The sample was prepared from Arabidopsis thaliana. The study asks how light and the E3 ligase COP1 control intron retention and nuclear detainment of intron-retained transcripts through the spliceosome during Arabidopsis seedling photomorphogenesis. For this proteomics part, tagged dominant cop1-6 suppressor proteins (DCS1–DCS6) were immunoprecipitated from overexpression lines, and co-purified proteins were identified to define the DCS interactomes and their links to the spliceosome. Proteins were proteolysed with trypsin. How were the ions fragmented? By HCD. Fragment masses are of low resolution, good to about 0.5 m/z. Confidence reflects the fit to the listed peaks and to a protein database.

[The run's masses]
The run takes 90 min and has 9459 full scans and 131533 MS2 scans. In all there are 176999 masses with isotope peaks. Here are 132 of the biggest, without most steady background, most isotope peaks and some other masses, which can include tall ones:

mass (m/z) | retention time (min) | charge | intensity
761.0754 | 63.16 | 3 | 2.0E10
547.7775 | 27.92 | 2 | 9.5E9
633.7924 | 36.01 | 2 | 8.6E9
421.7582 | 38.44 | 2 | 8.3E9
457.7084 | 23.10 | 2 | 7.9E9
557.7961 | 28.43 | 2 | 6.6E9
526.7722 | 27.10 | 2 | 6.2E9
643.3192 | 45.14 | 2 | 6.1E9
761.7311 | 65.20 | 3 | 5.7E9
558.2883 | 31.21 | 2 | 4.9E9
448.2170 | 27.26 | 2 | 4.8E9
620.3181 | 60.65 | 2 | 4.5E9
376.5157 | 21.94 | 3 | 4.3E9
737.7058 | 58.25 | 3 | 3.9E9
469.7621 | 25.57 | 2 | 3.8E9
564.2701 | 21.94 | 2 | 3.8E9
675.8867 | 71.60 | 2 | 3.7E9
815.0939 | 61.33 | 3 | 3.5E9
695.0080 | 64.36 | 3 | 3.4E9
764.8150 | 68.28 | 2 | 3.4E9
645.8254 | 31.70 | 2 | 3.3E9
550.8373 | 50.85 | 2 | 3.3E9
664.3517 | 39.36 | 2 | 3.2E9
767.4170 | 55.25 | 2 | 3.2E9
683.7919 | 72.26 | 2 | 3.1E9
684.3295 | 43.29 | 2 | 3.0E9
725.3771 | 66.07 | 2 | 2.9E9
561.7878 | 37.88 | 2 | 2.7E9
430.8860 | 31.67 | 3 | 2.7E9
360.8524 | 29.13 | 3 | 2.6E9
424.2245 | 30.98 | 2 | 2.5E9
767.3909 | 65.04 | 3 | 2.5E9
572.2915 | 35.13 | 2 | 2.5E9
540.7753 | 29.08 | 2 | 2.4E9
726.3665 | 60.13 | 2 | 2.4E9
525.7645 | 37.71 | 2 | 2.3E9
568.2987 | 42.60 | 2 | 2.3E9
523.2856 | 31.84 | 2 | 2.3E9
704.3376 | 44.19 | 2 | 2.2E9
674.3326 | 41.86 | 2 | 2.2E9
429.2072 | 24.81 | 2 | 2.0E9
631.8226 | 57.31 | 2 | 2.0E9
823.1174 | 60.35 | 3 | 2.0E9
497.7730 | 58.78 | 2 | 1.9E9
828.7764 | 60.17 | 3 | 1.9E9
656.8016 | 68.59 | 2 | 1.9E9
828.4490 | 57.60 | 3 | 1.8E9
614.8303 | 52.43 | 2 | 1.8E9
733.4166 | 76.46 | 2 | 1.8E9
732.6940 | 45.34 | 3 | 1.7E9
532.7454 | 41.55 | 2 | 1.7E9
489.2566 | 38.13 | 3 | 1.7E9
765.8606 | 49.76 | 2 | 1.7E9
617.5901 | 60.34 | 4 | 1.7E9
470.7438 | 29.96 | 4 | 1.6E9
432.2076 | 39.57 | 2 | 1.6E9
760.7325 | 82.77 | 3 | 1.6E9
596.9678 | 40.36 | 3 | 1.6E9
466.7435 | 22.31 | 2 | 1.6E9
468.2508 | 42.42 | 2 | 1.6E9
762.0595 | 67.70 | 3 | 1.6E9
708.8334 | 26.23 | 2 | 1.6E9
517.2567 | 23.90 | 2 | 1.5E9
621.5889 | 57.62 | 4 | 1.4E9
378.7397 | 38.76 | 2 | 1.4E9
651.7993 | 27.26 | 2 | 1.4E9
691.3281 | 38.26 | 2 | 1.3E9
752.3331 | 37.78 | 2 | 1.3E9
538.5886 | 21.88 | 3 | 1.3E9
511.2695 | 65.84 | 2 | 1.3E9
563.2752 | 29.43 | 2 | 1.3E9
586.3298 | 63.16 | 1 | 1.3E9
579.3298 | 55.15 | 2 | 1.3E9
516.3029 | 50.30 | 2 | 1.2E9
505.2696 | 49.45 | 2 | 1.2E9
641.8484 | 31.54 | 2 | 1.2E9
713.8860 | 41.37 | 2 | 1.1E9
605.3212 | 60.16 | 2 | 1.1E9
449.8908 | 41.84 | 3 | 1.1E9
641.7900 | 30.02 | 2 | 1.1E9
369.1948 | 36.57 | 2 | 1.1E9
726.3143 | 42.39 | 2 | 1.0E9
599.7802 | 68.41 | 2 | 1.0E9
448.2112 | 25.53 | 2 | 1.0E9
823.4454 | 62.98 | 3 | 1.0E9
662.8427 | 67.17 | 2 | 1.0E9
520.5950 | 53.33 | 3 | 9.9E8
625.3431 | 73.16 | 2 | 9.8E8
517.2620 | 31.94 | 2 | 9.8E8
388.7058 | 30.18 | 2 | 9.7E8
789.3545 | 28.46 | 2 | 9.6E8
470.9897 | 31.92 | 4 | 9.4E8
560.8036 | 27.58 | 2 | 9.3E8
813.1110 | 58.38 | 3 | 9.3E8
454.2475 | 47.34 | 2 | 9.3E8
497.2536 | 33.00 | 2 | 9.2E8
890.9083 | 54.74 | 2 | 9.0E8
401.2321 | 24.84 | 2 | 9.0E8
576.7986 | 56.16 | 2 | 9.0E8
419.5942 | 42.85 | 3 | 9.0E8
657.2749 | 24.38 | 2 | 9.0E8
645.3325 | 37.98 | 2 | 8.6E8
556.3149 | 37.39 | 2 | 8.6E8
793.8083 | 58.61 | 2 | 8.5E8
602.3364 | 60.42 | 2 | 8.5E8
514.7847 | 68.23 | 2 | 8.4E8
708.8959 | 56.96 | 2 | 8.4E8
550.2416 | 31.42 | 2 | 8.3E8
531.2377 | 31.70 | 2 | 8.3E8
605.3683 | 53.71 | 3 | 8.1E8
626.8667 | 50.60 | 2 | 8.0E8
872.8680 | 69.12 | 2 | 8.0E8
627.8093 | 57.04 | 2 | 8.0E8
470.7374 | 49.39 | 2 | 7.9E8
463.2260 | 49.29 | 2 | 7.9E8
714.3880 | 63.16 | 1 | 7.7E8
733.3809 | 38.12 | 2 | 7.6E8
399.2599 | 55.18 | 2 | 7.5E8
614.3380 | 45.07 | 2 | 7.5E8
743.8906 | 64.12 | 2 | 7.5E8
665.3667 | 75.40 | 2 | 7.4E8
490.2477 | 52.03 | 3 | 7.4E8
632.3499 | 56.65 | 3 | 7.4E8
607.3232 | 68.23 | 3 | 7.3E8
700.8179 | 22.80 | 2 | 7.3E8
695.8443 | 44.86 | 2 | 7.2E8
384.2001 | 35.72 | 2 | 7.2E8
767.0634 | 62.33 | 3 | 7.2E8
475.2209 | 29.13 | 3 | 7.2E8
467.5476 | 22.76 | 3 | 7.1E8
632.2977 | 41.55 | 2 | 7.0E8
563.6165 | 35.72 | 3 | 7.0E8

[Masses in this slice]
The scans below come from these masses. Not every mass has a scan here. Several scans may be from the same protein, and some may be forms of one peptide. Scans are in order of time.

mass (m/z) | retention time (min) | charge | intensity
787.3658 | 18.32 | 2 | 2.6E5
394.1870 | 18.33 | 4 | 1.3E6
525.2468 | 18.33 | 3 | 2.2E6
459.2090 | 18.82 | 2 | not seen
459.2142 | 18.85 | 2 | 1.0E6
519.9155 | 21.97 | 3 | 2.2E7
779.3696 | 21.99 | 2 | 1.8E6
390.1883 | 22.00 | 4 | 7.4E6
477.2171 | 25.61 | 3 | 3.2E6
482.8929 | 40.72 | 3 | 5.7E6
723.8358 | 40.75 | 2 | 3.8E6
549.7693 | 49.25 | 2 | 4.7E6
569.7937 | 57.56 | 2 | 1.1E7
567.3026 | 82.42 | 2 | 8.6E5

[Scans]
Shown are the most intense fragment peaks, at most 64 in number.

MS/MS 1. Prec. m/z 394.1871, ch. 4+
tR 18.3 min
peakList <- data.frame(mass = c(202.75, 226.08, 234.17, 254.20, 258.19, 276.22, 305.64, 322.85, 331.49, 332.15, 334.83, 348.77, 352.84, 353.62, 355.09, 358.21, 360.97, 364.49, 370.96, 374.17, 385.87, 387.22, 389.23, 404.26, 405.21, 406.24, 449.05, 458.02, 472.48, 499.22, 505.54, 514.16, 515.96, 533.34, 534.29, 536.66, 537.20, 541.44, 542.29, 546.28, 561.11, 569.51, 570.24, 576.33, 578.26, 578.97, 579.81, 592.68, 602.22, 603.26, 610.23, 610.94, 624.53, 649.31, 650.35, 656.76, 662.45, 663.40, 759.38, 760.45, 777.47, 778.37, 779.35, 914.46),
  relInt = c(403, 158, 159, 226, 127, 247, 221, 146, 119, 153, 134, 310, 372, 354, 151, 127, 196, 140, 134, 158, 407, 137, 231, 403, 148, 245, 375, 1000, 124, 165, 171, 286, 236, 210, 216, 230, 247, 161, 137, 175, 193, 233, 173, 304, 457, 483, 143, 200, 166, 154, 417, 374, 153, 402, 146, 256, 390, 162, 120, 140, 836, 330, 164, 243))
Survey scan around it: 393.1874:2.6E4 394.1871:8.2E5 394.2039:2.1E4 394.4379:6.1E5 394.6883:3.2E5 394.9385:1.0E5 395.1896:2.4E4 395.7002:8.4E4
Peptide candidates:
#1 TPGVM[Oxidation]GTHDEETRK	confident
Ions assigned: 404.26 = y3, 202.75 = y3++, 533.34 = y4, 662.45 = y5, 777.47 = y6, 914.46 = y7, 458.02 = y7++, 537.20 = y9++, 610.23 = y10++, 355.09 = b4, 759.38 = y6-H2O, 405.21 = y3 isotope, 663.40 = y5 isotope, 778.37 = y6 isotope

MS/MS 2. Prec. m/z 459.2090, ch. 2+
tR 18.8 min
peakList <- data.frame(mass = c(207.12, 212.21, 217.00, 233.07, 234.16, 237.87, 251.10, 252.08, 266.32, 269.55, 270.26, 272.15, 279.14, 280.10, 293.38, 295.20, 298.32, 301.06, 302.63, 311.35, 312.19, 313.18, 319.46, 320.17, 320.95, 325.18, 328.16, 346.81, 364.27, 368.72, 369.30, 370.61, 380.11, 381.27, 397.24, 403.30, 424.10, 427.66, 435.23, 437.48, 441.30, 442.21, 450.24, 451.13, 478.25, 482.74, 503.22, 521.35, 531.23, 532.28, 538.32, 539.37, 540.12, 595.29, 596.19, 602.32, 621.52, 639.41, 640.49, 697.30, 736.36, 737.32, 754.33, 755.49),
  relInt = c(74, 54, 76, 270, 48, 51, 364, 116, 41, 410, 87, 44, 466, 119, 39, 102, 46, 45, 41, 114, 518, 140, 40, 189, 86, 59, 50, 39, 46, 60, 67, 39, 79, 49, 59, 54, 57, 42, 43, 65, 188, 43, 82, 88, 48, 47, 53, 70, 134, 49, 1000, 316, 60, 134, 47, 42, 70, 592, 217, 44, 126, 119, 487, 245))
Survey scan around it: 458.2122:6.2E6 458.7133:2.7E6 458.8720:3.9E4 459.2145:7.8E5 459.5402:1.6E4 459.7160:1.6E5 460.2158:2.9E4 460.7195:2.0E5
Peptide candidates:
#1 YDTPEHR	confident
Ions assigned: 312.19 = y2, 441.30 = y3, 538.32 = y4, 269.55 = y4++, 639.41 = y5, 320.17 = y5++, 754.33 = y6, 279.14 = b2, 380.11 = b3, 295.20 = y2-NH3, 311.35 = y5-H2O++, 736.36 = y6-H2O, 251.10 = a2, 450.24 = prec-H2O++, 442.21 = y3 isotope, 539.37 = y4 isotope, 640.49 = y5 isotope, 755.49 = y6 isotope

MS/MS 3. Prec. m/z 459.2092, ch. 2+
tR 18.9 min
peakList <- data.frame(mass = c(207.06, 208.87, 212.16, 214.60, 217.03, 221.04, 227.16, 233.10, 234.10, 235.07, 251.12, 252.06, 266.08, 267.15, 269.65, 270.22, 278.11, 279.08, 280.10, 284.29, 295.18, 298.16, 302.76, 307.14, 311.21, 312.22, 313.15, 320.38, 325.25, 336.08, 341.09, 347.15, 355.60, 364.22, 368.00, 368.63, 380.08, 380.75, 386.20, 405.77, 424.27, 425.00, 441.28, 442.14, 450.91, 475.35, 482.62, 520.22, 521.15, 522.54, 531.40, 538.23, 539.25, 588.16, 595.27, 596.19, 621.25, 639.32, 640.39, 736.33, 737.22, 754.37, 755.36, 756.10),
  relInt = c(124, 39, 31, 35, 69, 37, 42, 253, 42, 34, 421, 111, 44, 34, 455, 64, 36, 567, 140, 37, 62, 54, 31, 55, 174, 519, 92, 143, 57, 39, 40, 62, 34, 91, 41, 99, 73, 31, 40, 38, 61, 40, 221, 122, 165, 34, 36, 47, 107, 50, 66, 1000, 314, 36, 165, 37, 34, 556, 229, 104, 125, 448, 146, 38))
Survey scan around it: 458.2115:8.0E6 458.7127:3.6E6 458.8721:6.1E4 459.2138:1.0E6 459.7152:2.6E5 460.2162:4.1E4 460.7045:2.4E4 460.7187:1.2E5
The same precursor as scan 2 and at about the same time. Shared peaks include that scan's b3, y2, y3, y4, y4++, y5, y5++ and y6.
Peptide candidates:
#1 YDTPEHR	confident
Ions assigned: 312.22 = y2, 441.28 = y3, 538.23 = y4, 269.65 = y4++, 639.32 = y5, 320.38 = y5++, 754.37 = y6, 279.08 = b2, 380.08 = b3, 295.18 = y2-NH3, 424.27 = y3-NH3, 520.22 = y4-H2O, 621.25 = y5-H2O, 311.21 = y5-H2O++, 736.33 = y6-H2O, 368.63 = y6-H2O++, 588.16 = b5-H2O, 251.12 = a2, 539.25 = y4 isotope, 640.39 = y5 isotope, 755.36 = y6 isotope

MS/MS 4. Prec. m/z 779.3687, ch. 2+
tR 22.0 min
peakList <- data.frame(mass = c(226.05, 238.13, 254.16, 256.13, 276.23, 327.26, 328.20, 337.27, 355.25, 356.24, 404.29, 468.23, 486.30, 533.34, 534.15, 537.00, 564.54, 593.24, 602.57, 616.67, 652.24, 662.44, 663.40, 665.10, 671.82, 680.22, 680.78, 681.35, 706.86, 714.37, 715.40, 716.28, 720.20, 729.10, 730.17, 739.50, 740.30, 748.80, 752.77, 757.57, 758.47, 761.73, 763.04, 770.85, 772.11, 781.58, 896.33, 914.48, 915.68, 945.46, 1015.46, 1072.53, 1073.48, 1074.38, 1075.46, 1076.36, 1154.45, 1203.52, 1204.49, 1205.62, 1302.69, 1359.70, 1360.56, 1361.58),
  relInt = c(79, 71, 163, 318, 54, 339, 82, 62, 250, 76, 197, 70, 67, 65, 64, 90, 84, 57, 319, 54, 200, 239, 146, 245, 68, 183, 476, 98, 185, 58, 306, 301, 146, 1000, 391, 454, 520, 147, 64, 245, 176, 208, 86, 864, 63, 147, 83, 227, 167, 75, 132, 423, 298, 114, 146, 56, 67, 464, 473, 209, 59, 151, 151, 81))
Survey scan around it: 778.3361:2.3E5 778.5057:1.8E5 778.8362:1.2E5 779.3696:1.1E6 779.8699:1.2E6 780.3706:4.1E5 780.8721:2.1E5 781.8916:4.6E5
Relative to scan 1, this peptide measures about 16.00 Da lighter. Recurring here: scan 1's b4, y3, y4, y5, y7 and y9++. Shifted by that mass, divided by the ion's charge: that scan's y10++ to 602.57.
Peptide candidates:
#1 TPGVMGTHDEETRK	confident
Ions assigned: 404.29 = y3, 533.34 = y4, 662.44 = y5, 914.48 = y7, 1015.46 = y8, 1072.53 = y9, 537.00 = y9++, 1203.52 = y10, 602.57 = y10++, 1302.69 = y11, 1359.70 = y12, 680.78 = y12++, 729.10 = y13++, 256.13 = b3, 355.25 = b4, 486.30 = b5, 896.33 = b9, 1154.45 = b11, 238.13 = b3-H2O, 337.27 = b4-H2O, 468.23 = b5-H2O, 327.26 = a4, 770.85 = prec-H2O++, 356.24 = b4 isotope, 915.68 = y7 isotope, 1073.48 = y9 isotope, 1360.56 = y12 isotope

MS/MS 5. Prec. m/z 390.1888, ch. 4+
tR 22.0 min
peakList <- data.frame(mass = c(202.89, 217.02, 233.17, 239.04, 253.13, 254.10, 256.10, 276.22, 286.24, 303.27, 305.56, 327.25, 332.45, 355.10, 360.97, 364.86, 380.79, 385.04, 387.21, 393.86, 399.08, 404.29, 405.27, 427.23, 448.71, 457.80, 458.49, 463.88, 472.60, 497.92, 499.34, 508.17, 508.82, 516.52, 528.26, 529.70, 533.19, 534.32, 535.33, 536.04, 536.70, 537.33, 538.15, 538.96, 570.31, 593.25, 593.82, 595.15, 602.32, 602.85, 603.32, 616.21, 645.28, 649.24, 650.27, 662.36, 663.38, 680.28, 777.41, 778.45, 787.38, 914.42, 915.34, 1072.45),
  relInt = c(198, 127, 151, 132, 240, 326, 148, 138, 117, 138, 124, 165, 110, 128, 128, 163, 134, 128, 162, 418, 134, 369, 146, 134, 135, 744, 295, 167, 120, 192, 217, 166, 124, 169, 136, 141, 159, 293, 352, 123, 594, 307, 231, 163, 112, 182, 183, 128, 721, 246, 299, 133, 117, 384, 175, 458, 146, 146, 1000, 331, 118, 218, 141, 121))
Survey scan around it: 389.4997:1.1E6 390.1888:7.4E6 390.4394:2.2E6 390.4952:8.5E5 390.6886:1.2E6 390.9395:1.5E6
The same neutral mass as scan 4, at another charge and at about the same time. The peaks in common include that scan's b4, y3, y4, y5, y7, y9, y9++ and y10++.
Peptide candidates:
#1 TPGVMGTHDEETRK	confident
Ions assigned: 303.27 = y2, 404.29 = y3, 202.89 = y3++, 533.19 = y4, 662.36 = y5, 777.41 = y6, 914.42 = y7, 457.80 = y7++, 508.17 = y8++, 1072.45 = y9, 536.70 = y9++, 602.32 = y10++, 680.28 = y12++, 256.10 = b3, 355.10 = b4, 286.24 = y2-NH3, 387.21 = y3-NH3, 448.71 = b9++ or y7-H2O++, 663.38 = y5 isotope, 778.45 = y6 isotope, 915.34 = y7 isotope

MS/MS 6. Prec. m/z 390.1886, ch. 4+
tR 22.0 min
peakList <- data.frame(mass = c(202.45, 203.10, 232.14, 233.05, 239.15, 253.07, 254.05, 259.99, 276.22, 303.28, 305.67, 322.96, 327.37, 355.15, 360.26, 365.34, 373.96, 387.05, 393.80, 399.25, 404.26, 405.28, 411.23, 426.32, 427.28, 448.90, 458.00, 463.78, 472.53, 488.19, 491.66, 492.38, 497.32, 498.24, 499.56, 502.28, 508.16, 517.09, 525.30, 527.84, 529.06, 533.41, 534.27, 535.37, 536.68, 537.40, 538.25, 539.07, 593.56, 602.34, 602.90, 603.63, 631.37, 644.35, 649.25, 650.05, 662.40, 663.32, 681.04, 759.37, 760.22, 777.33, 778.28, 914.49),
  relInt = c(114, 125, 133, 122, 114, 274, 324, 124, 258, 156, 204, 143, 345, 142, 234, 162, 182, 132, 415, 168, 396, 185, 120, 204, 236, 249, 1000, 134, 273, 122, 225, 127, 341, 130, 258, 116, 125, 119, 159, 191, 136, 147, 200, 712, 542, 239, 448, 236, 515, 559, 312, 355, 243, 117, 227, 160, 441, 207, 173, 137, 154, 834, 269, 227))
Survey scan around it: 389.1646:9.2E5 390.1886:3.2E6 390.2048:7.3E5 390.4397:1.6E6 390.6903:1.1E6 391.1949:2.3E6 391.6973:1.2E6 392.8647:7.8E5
The same precursor as scan 5 and at about the same time. The peaks in common include that scan's y4, y5, y6, y7, y7++, y8++, y9++ and y10++.
Peptide candidates:
#1 TPGVMGTHDEETRK	confident
Ions assigned: 303.28 = y2, 404.26 = y3, 533.41 = y4, 662.40 = y5, 777.33 = y6, 914.49 = y7, 458.00 = y7++, 508.16 = y8++, 536.68 = y9++, 602.34 = y10++, 355.15 = b4, 759.37 = y6-H2O, 525.30 = b6-H2O, 448.90 = b9++ or y7-H2O++, 644.35 = b7 or y5-H2O, 663.32 = y5 isotope, 778.28 = y6 isotope

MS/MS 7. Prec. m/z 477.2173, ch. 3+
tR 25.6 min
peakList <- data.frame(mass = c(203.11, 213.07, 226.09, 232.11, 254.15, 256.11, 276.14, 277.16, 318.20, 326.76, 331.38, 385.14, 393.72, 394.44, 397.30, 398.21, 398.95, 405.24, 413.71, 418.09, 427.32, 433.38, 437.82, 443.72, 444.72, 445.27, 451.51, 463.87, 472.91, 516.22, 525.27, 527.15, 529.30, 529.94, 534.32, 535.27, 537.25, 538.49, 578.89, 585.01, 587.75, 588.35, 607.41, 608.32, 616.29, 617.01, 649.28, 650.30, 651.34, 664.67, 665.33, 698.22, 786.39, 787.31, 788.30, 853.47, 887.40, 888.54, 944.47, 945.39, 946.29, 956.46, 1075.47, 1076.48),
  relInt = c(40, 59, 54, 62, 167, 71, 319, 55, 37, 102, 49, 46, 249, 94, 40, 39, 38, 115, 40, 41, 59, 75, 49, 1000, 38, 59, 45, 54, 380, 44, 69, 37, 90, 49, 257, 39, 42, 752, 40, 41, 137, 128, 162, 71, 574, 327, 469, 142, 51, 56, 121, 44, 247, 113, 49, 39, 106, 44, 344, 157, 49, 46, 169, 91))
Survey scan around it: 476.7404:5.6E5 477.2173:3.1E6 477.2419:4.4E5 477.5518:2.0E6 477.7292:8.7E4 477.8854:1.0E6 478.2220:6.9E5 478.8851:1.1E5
Against scan 4, this peptide measures about 128.09 Da lighter. Shared peaks include scan 4's b3. Moved by the same mass: that scan's y3 to 276.14 (y2 here), y4 to 405.24 (y3 here), y5 to 534.32 (y4 here), y7 to 786.39 (y6 here), y8 to 887.40 (y7 here).
Peptide candidates:
#1 TPGVMGTHDEETR	confident
Ions assigned: 276.14 = y2, 405.24 = y3, 203.11 = y3++, 534.32 = y4, 649.28 = y5, 786.39 = y6, 393.72 = y6++, 887.40 = y7, 944.47 = y8, 472.91 = y8++, 1075.47 = y9, 538.49 = y9++, 587.75 = y10++, 616.29 = y11++, 256.11 = b3, 516.22 = y4-H2O, 529.30 = y9-H2O++, 607.41 = y11-H2O++, 525.27 = b6-H2O, 443.72 = y12+++ or y7++, 535.27 = y4 isotope, 650.30 = y5 isotope, 787.31 = y6 isotope, 888.54 = y7 isotope, 945.39 = y8 isotope, 1076.48 = y9 isotope

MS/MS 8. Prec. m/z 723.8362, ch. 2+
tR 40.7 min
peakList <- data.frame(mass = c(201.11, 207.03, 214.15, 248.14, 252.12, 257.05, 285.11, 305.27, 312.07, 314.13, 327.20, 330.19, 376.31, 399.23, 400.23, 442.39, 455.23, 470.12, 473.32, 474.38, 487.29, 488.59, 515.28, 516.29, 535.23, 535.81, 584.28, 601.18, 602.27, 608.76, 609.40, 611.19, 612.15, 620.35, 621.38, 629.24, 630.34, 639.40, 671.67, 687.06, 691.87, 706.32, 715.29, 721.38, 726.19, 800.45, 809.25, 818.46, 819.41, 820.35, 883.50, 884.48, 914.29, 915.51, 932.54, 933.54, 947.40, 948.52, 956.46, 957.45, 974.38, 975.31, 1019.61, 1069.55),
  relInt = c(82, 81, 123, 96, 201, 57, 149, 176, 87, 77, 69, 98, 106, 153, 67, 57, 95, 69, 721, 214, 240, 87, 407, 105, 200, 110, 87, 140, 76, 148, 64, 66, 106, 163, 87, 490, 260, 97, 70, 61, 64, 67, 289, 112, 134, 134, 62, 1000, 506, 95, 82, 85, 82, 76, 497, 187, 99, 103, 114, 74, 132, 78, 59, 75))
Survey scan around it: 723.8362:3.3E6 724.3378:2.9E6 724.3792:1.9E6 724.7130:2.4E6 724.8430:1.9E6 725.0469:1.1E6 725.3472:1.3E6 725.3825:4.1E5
Peptide candidates:
#1 DDFHNPTFPAGTK	confident
Ions assigned: 248.14 = y2, 305.27 = y3, 376.31 = y4, 473.32 = y5, 620.35 = y6, 721.38 = y7, 818.46 = y8, 932.54 = y9, 1069.55 = y10, 535.23 = y10++, 608.76 = y11++, 515.28 = b4, 629.24 = b5, 726.19 = b6, 974.38 = b8, 455.23 = y5-H2O, 800.45 = y8-H2O, 611.19 = b5-H2O, 612.15 = b5-NH3, 809.25 = b7-H2O, 956.46 = b8-H2O, 487.29 = a4, 601.18 = a5, 474.38 = y5 isotope, 516.29 = b4 isotope, 621.38 = y6 isotope, 630.34 = b5 isotope, 819.41 = y8 isotope, 933.54 = y9 isotope, 975.31 = b8 isotope

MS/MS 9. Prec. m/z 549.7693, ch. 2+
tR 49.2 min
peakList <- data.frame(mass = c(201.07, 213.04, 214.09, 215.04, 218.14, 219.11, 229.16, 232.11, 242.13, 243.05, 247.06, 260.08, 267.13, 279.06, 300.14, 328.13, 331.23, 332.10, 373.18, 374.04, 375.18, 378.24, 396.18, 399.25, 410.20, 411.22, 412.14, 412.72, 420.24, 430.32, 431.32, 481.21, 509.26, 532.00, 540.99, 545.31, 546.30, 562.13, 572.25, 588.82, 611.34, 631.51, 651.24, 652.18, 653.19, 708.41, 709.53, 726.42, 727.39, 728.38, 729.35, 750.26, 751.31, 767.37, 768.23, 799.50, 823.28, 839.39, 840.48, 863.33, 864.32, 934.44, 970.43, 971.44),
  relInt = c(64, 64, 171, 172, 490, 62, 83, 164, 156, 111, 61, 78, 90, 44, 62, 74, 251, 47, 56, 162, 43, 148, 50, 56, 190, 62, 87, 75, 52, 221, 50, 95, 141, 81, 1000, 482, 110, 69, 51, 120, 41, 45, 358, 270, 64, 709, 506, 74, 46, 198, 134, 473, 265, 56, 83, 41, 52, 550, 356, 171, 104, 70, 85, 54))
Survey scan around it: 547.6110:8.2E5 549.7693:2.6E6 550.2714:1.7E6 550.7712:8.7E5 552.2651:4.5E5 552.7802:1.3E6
Peptide candidates:
#1 QMMYDVIAK	confident
Ions assigned: 218.14 = y2, 331.23 = y3, 430.32 = y4, 545.31 = y5, 708.41 = y6, 839.39 = y7, 420.24 = y7++, 970.43 = y8, 260.08 = b2, 768.23 = b6, 201.07 = y2-NH3, 242.13 = b2-H2O, 373.18 = b3-H2O, 374.04 = b3-NH3, 651.24 = b5-H2O, 750.26 = b6-H2O, 863.33 = b7-H2O, 934.44 = b8-H2O, 232.11 = a2, 540.99 = prec-H2O++, 375.18 = b3-NH3 isotope, 431.32 = y4 isotope, 546.30 = y5 isotope, 840.48 = y7 isotope, 971.44 = y8 isotope

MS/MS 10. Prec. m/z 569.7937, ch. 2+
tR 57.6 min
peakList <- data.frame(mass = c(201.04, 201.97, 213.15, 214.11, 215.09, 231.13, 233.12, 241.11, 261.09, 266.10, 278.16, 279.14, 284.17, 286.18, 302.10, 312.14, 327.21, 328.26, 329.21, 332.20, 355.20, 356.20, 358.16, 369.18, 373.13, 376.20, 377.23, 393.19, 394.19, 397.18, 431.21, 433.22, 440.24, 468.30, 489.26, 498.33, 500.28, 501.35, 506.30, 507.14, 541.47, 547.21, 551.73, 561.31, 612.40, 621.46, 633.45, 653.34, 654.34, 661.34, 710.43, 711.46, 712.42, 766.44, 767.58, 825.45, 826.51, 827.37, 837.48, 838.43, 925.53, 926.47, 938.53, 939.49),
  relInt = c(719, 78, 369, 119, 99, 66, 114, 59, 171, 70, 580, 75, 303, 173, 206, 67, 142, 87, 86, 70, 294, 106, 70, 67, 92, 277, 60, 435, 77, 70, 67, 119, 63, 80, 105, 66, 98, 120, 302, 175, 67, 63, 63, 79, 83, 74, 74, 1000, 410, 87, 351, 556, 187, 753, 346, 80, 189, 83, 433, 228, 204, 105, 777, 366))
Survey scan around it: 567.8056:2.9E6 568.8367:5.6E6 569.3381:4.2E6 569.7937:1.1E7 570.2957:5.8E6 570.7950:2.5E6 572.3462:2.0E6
Peptide candidates:
#1 AETAIFIDMK	confident
Ions assigned: 278.16 = y2, 393.19 = y3, 506.30 = y4, 653.34 = y5, 327.21 = y5++, 766.44 = y6, 837.48 = y7, 938.53 = y8, 201.04 = b2, 302.10 = b3, 373.13 = b4, 633.45 = b6, 261.09 = y2-NH3, 376.20 = y3-NH3, 489.26 = y4-NH3, 284.17 = b3-H2O, 355.20 = b4-H2O, 468.30 = b5-H2O, 377.23 = y3-NH3 isotope, 394.19 = y3 isotope, 654.34 = y5 isotope, 767.58 = y6 isotope, 838.43 = y7 isotope, 939.49 = y8 isotope

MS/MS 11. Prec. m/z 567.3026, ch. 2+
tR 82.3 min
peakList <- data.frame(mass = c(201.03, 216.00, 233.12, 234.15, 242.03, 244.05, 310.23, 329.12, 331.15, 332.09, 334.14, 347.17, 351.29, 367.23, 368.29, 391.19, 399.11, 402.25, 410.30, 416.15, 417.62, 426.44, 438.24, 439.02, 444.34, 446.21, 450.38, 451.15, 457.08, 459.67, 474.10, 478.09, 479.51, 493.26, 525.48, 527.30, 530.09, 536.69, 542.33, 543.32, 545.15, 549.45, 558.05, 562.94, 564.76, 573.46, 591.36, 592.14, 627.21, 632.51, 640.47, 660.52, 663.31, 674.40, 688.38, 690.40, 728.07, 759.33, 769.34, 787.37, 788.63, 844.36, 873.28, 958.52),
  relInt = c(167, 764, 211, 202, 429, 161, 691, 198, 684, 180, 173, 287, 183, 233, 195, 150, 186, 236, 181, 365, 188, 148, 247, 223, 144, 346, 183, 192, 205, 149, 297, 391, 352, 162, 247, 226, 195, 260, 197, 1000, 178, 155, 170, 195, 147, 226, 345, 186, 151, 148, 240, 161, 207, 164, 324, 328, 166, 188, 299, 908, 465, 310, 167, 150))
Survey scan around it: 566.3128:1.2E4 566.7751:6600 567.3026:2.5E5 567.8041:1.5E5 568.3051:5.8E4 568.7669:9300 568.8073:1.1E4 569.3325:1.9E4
Peptide candidates:
#1 ISGWFPVLGAS	confident
Ions assigned: 234.15 = y3, 347.17 = y4, 446.21 = y5, 543.32 = y6, 690.40 = y7, 201.03 = b2, 444.34 = b4, 591.36 = b5, 688.38 = b6, 787.37 = b7, 769.34 = b7-H2O

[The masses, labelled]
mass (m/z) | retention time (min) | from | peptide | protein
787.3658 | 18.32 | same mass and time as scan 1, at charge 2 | TPGVM[Oxidation]GTHDEETRK | PLDDELTA
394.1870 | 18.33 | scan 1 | TPGVM[Oxidation]GTHDEETRK | PLDDELTA
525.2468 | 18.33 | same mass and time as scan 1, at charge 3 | TPGVM[Oxidation]GTHDEETRK | PLDDELTA
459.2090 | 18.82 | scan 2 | YDTPEHR | PLDDELTA
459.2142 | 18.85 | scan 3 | YDTPEHR | PLDDELTA
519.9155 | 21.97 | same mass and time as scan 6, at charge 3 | TPGVMGTHDEETRK | PLDDELTA
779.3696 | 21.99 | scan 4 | TPGVMGTHDEETRK | PLDDELTA
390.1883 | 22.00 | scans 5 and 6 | TPGVMGTHDEETRK | PLDDELTA
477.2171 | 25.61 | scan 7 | TPGVMGTHDEETR | PLDDELTA
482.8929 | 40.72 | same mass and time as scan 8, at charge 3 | DDFHNPTFPAGTK | PLDDELTA
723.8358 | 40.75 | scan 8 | DDFHNPTFPAGTK | PLDDELTA
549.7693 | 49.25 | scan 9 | QMMYDVIAK | PLDDELTA
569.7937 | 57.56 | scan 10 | AETAIFIDMK | PLDDELTA
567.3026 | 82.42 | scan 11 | ISGWFPVLGAS | PLDDELTA

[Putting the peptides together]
- Scans 1, 2, 3, 4, 5, 6, 7, 8, 9, 10 and 11: 7 peptides of Phospholipase D delta (PLDDELTA, Q9C5Y0). These scans cover residues 150-160, 166-175, 314-327, 404-410, 421-433 and 658-666 of its 868 residues.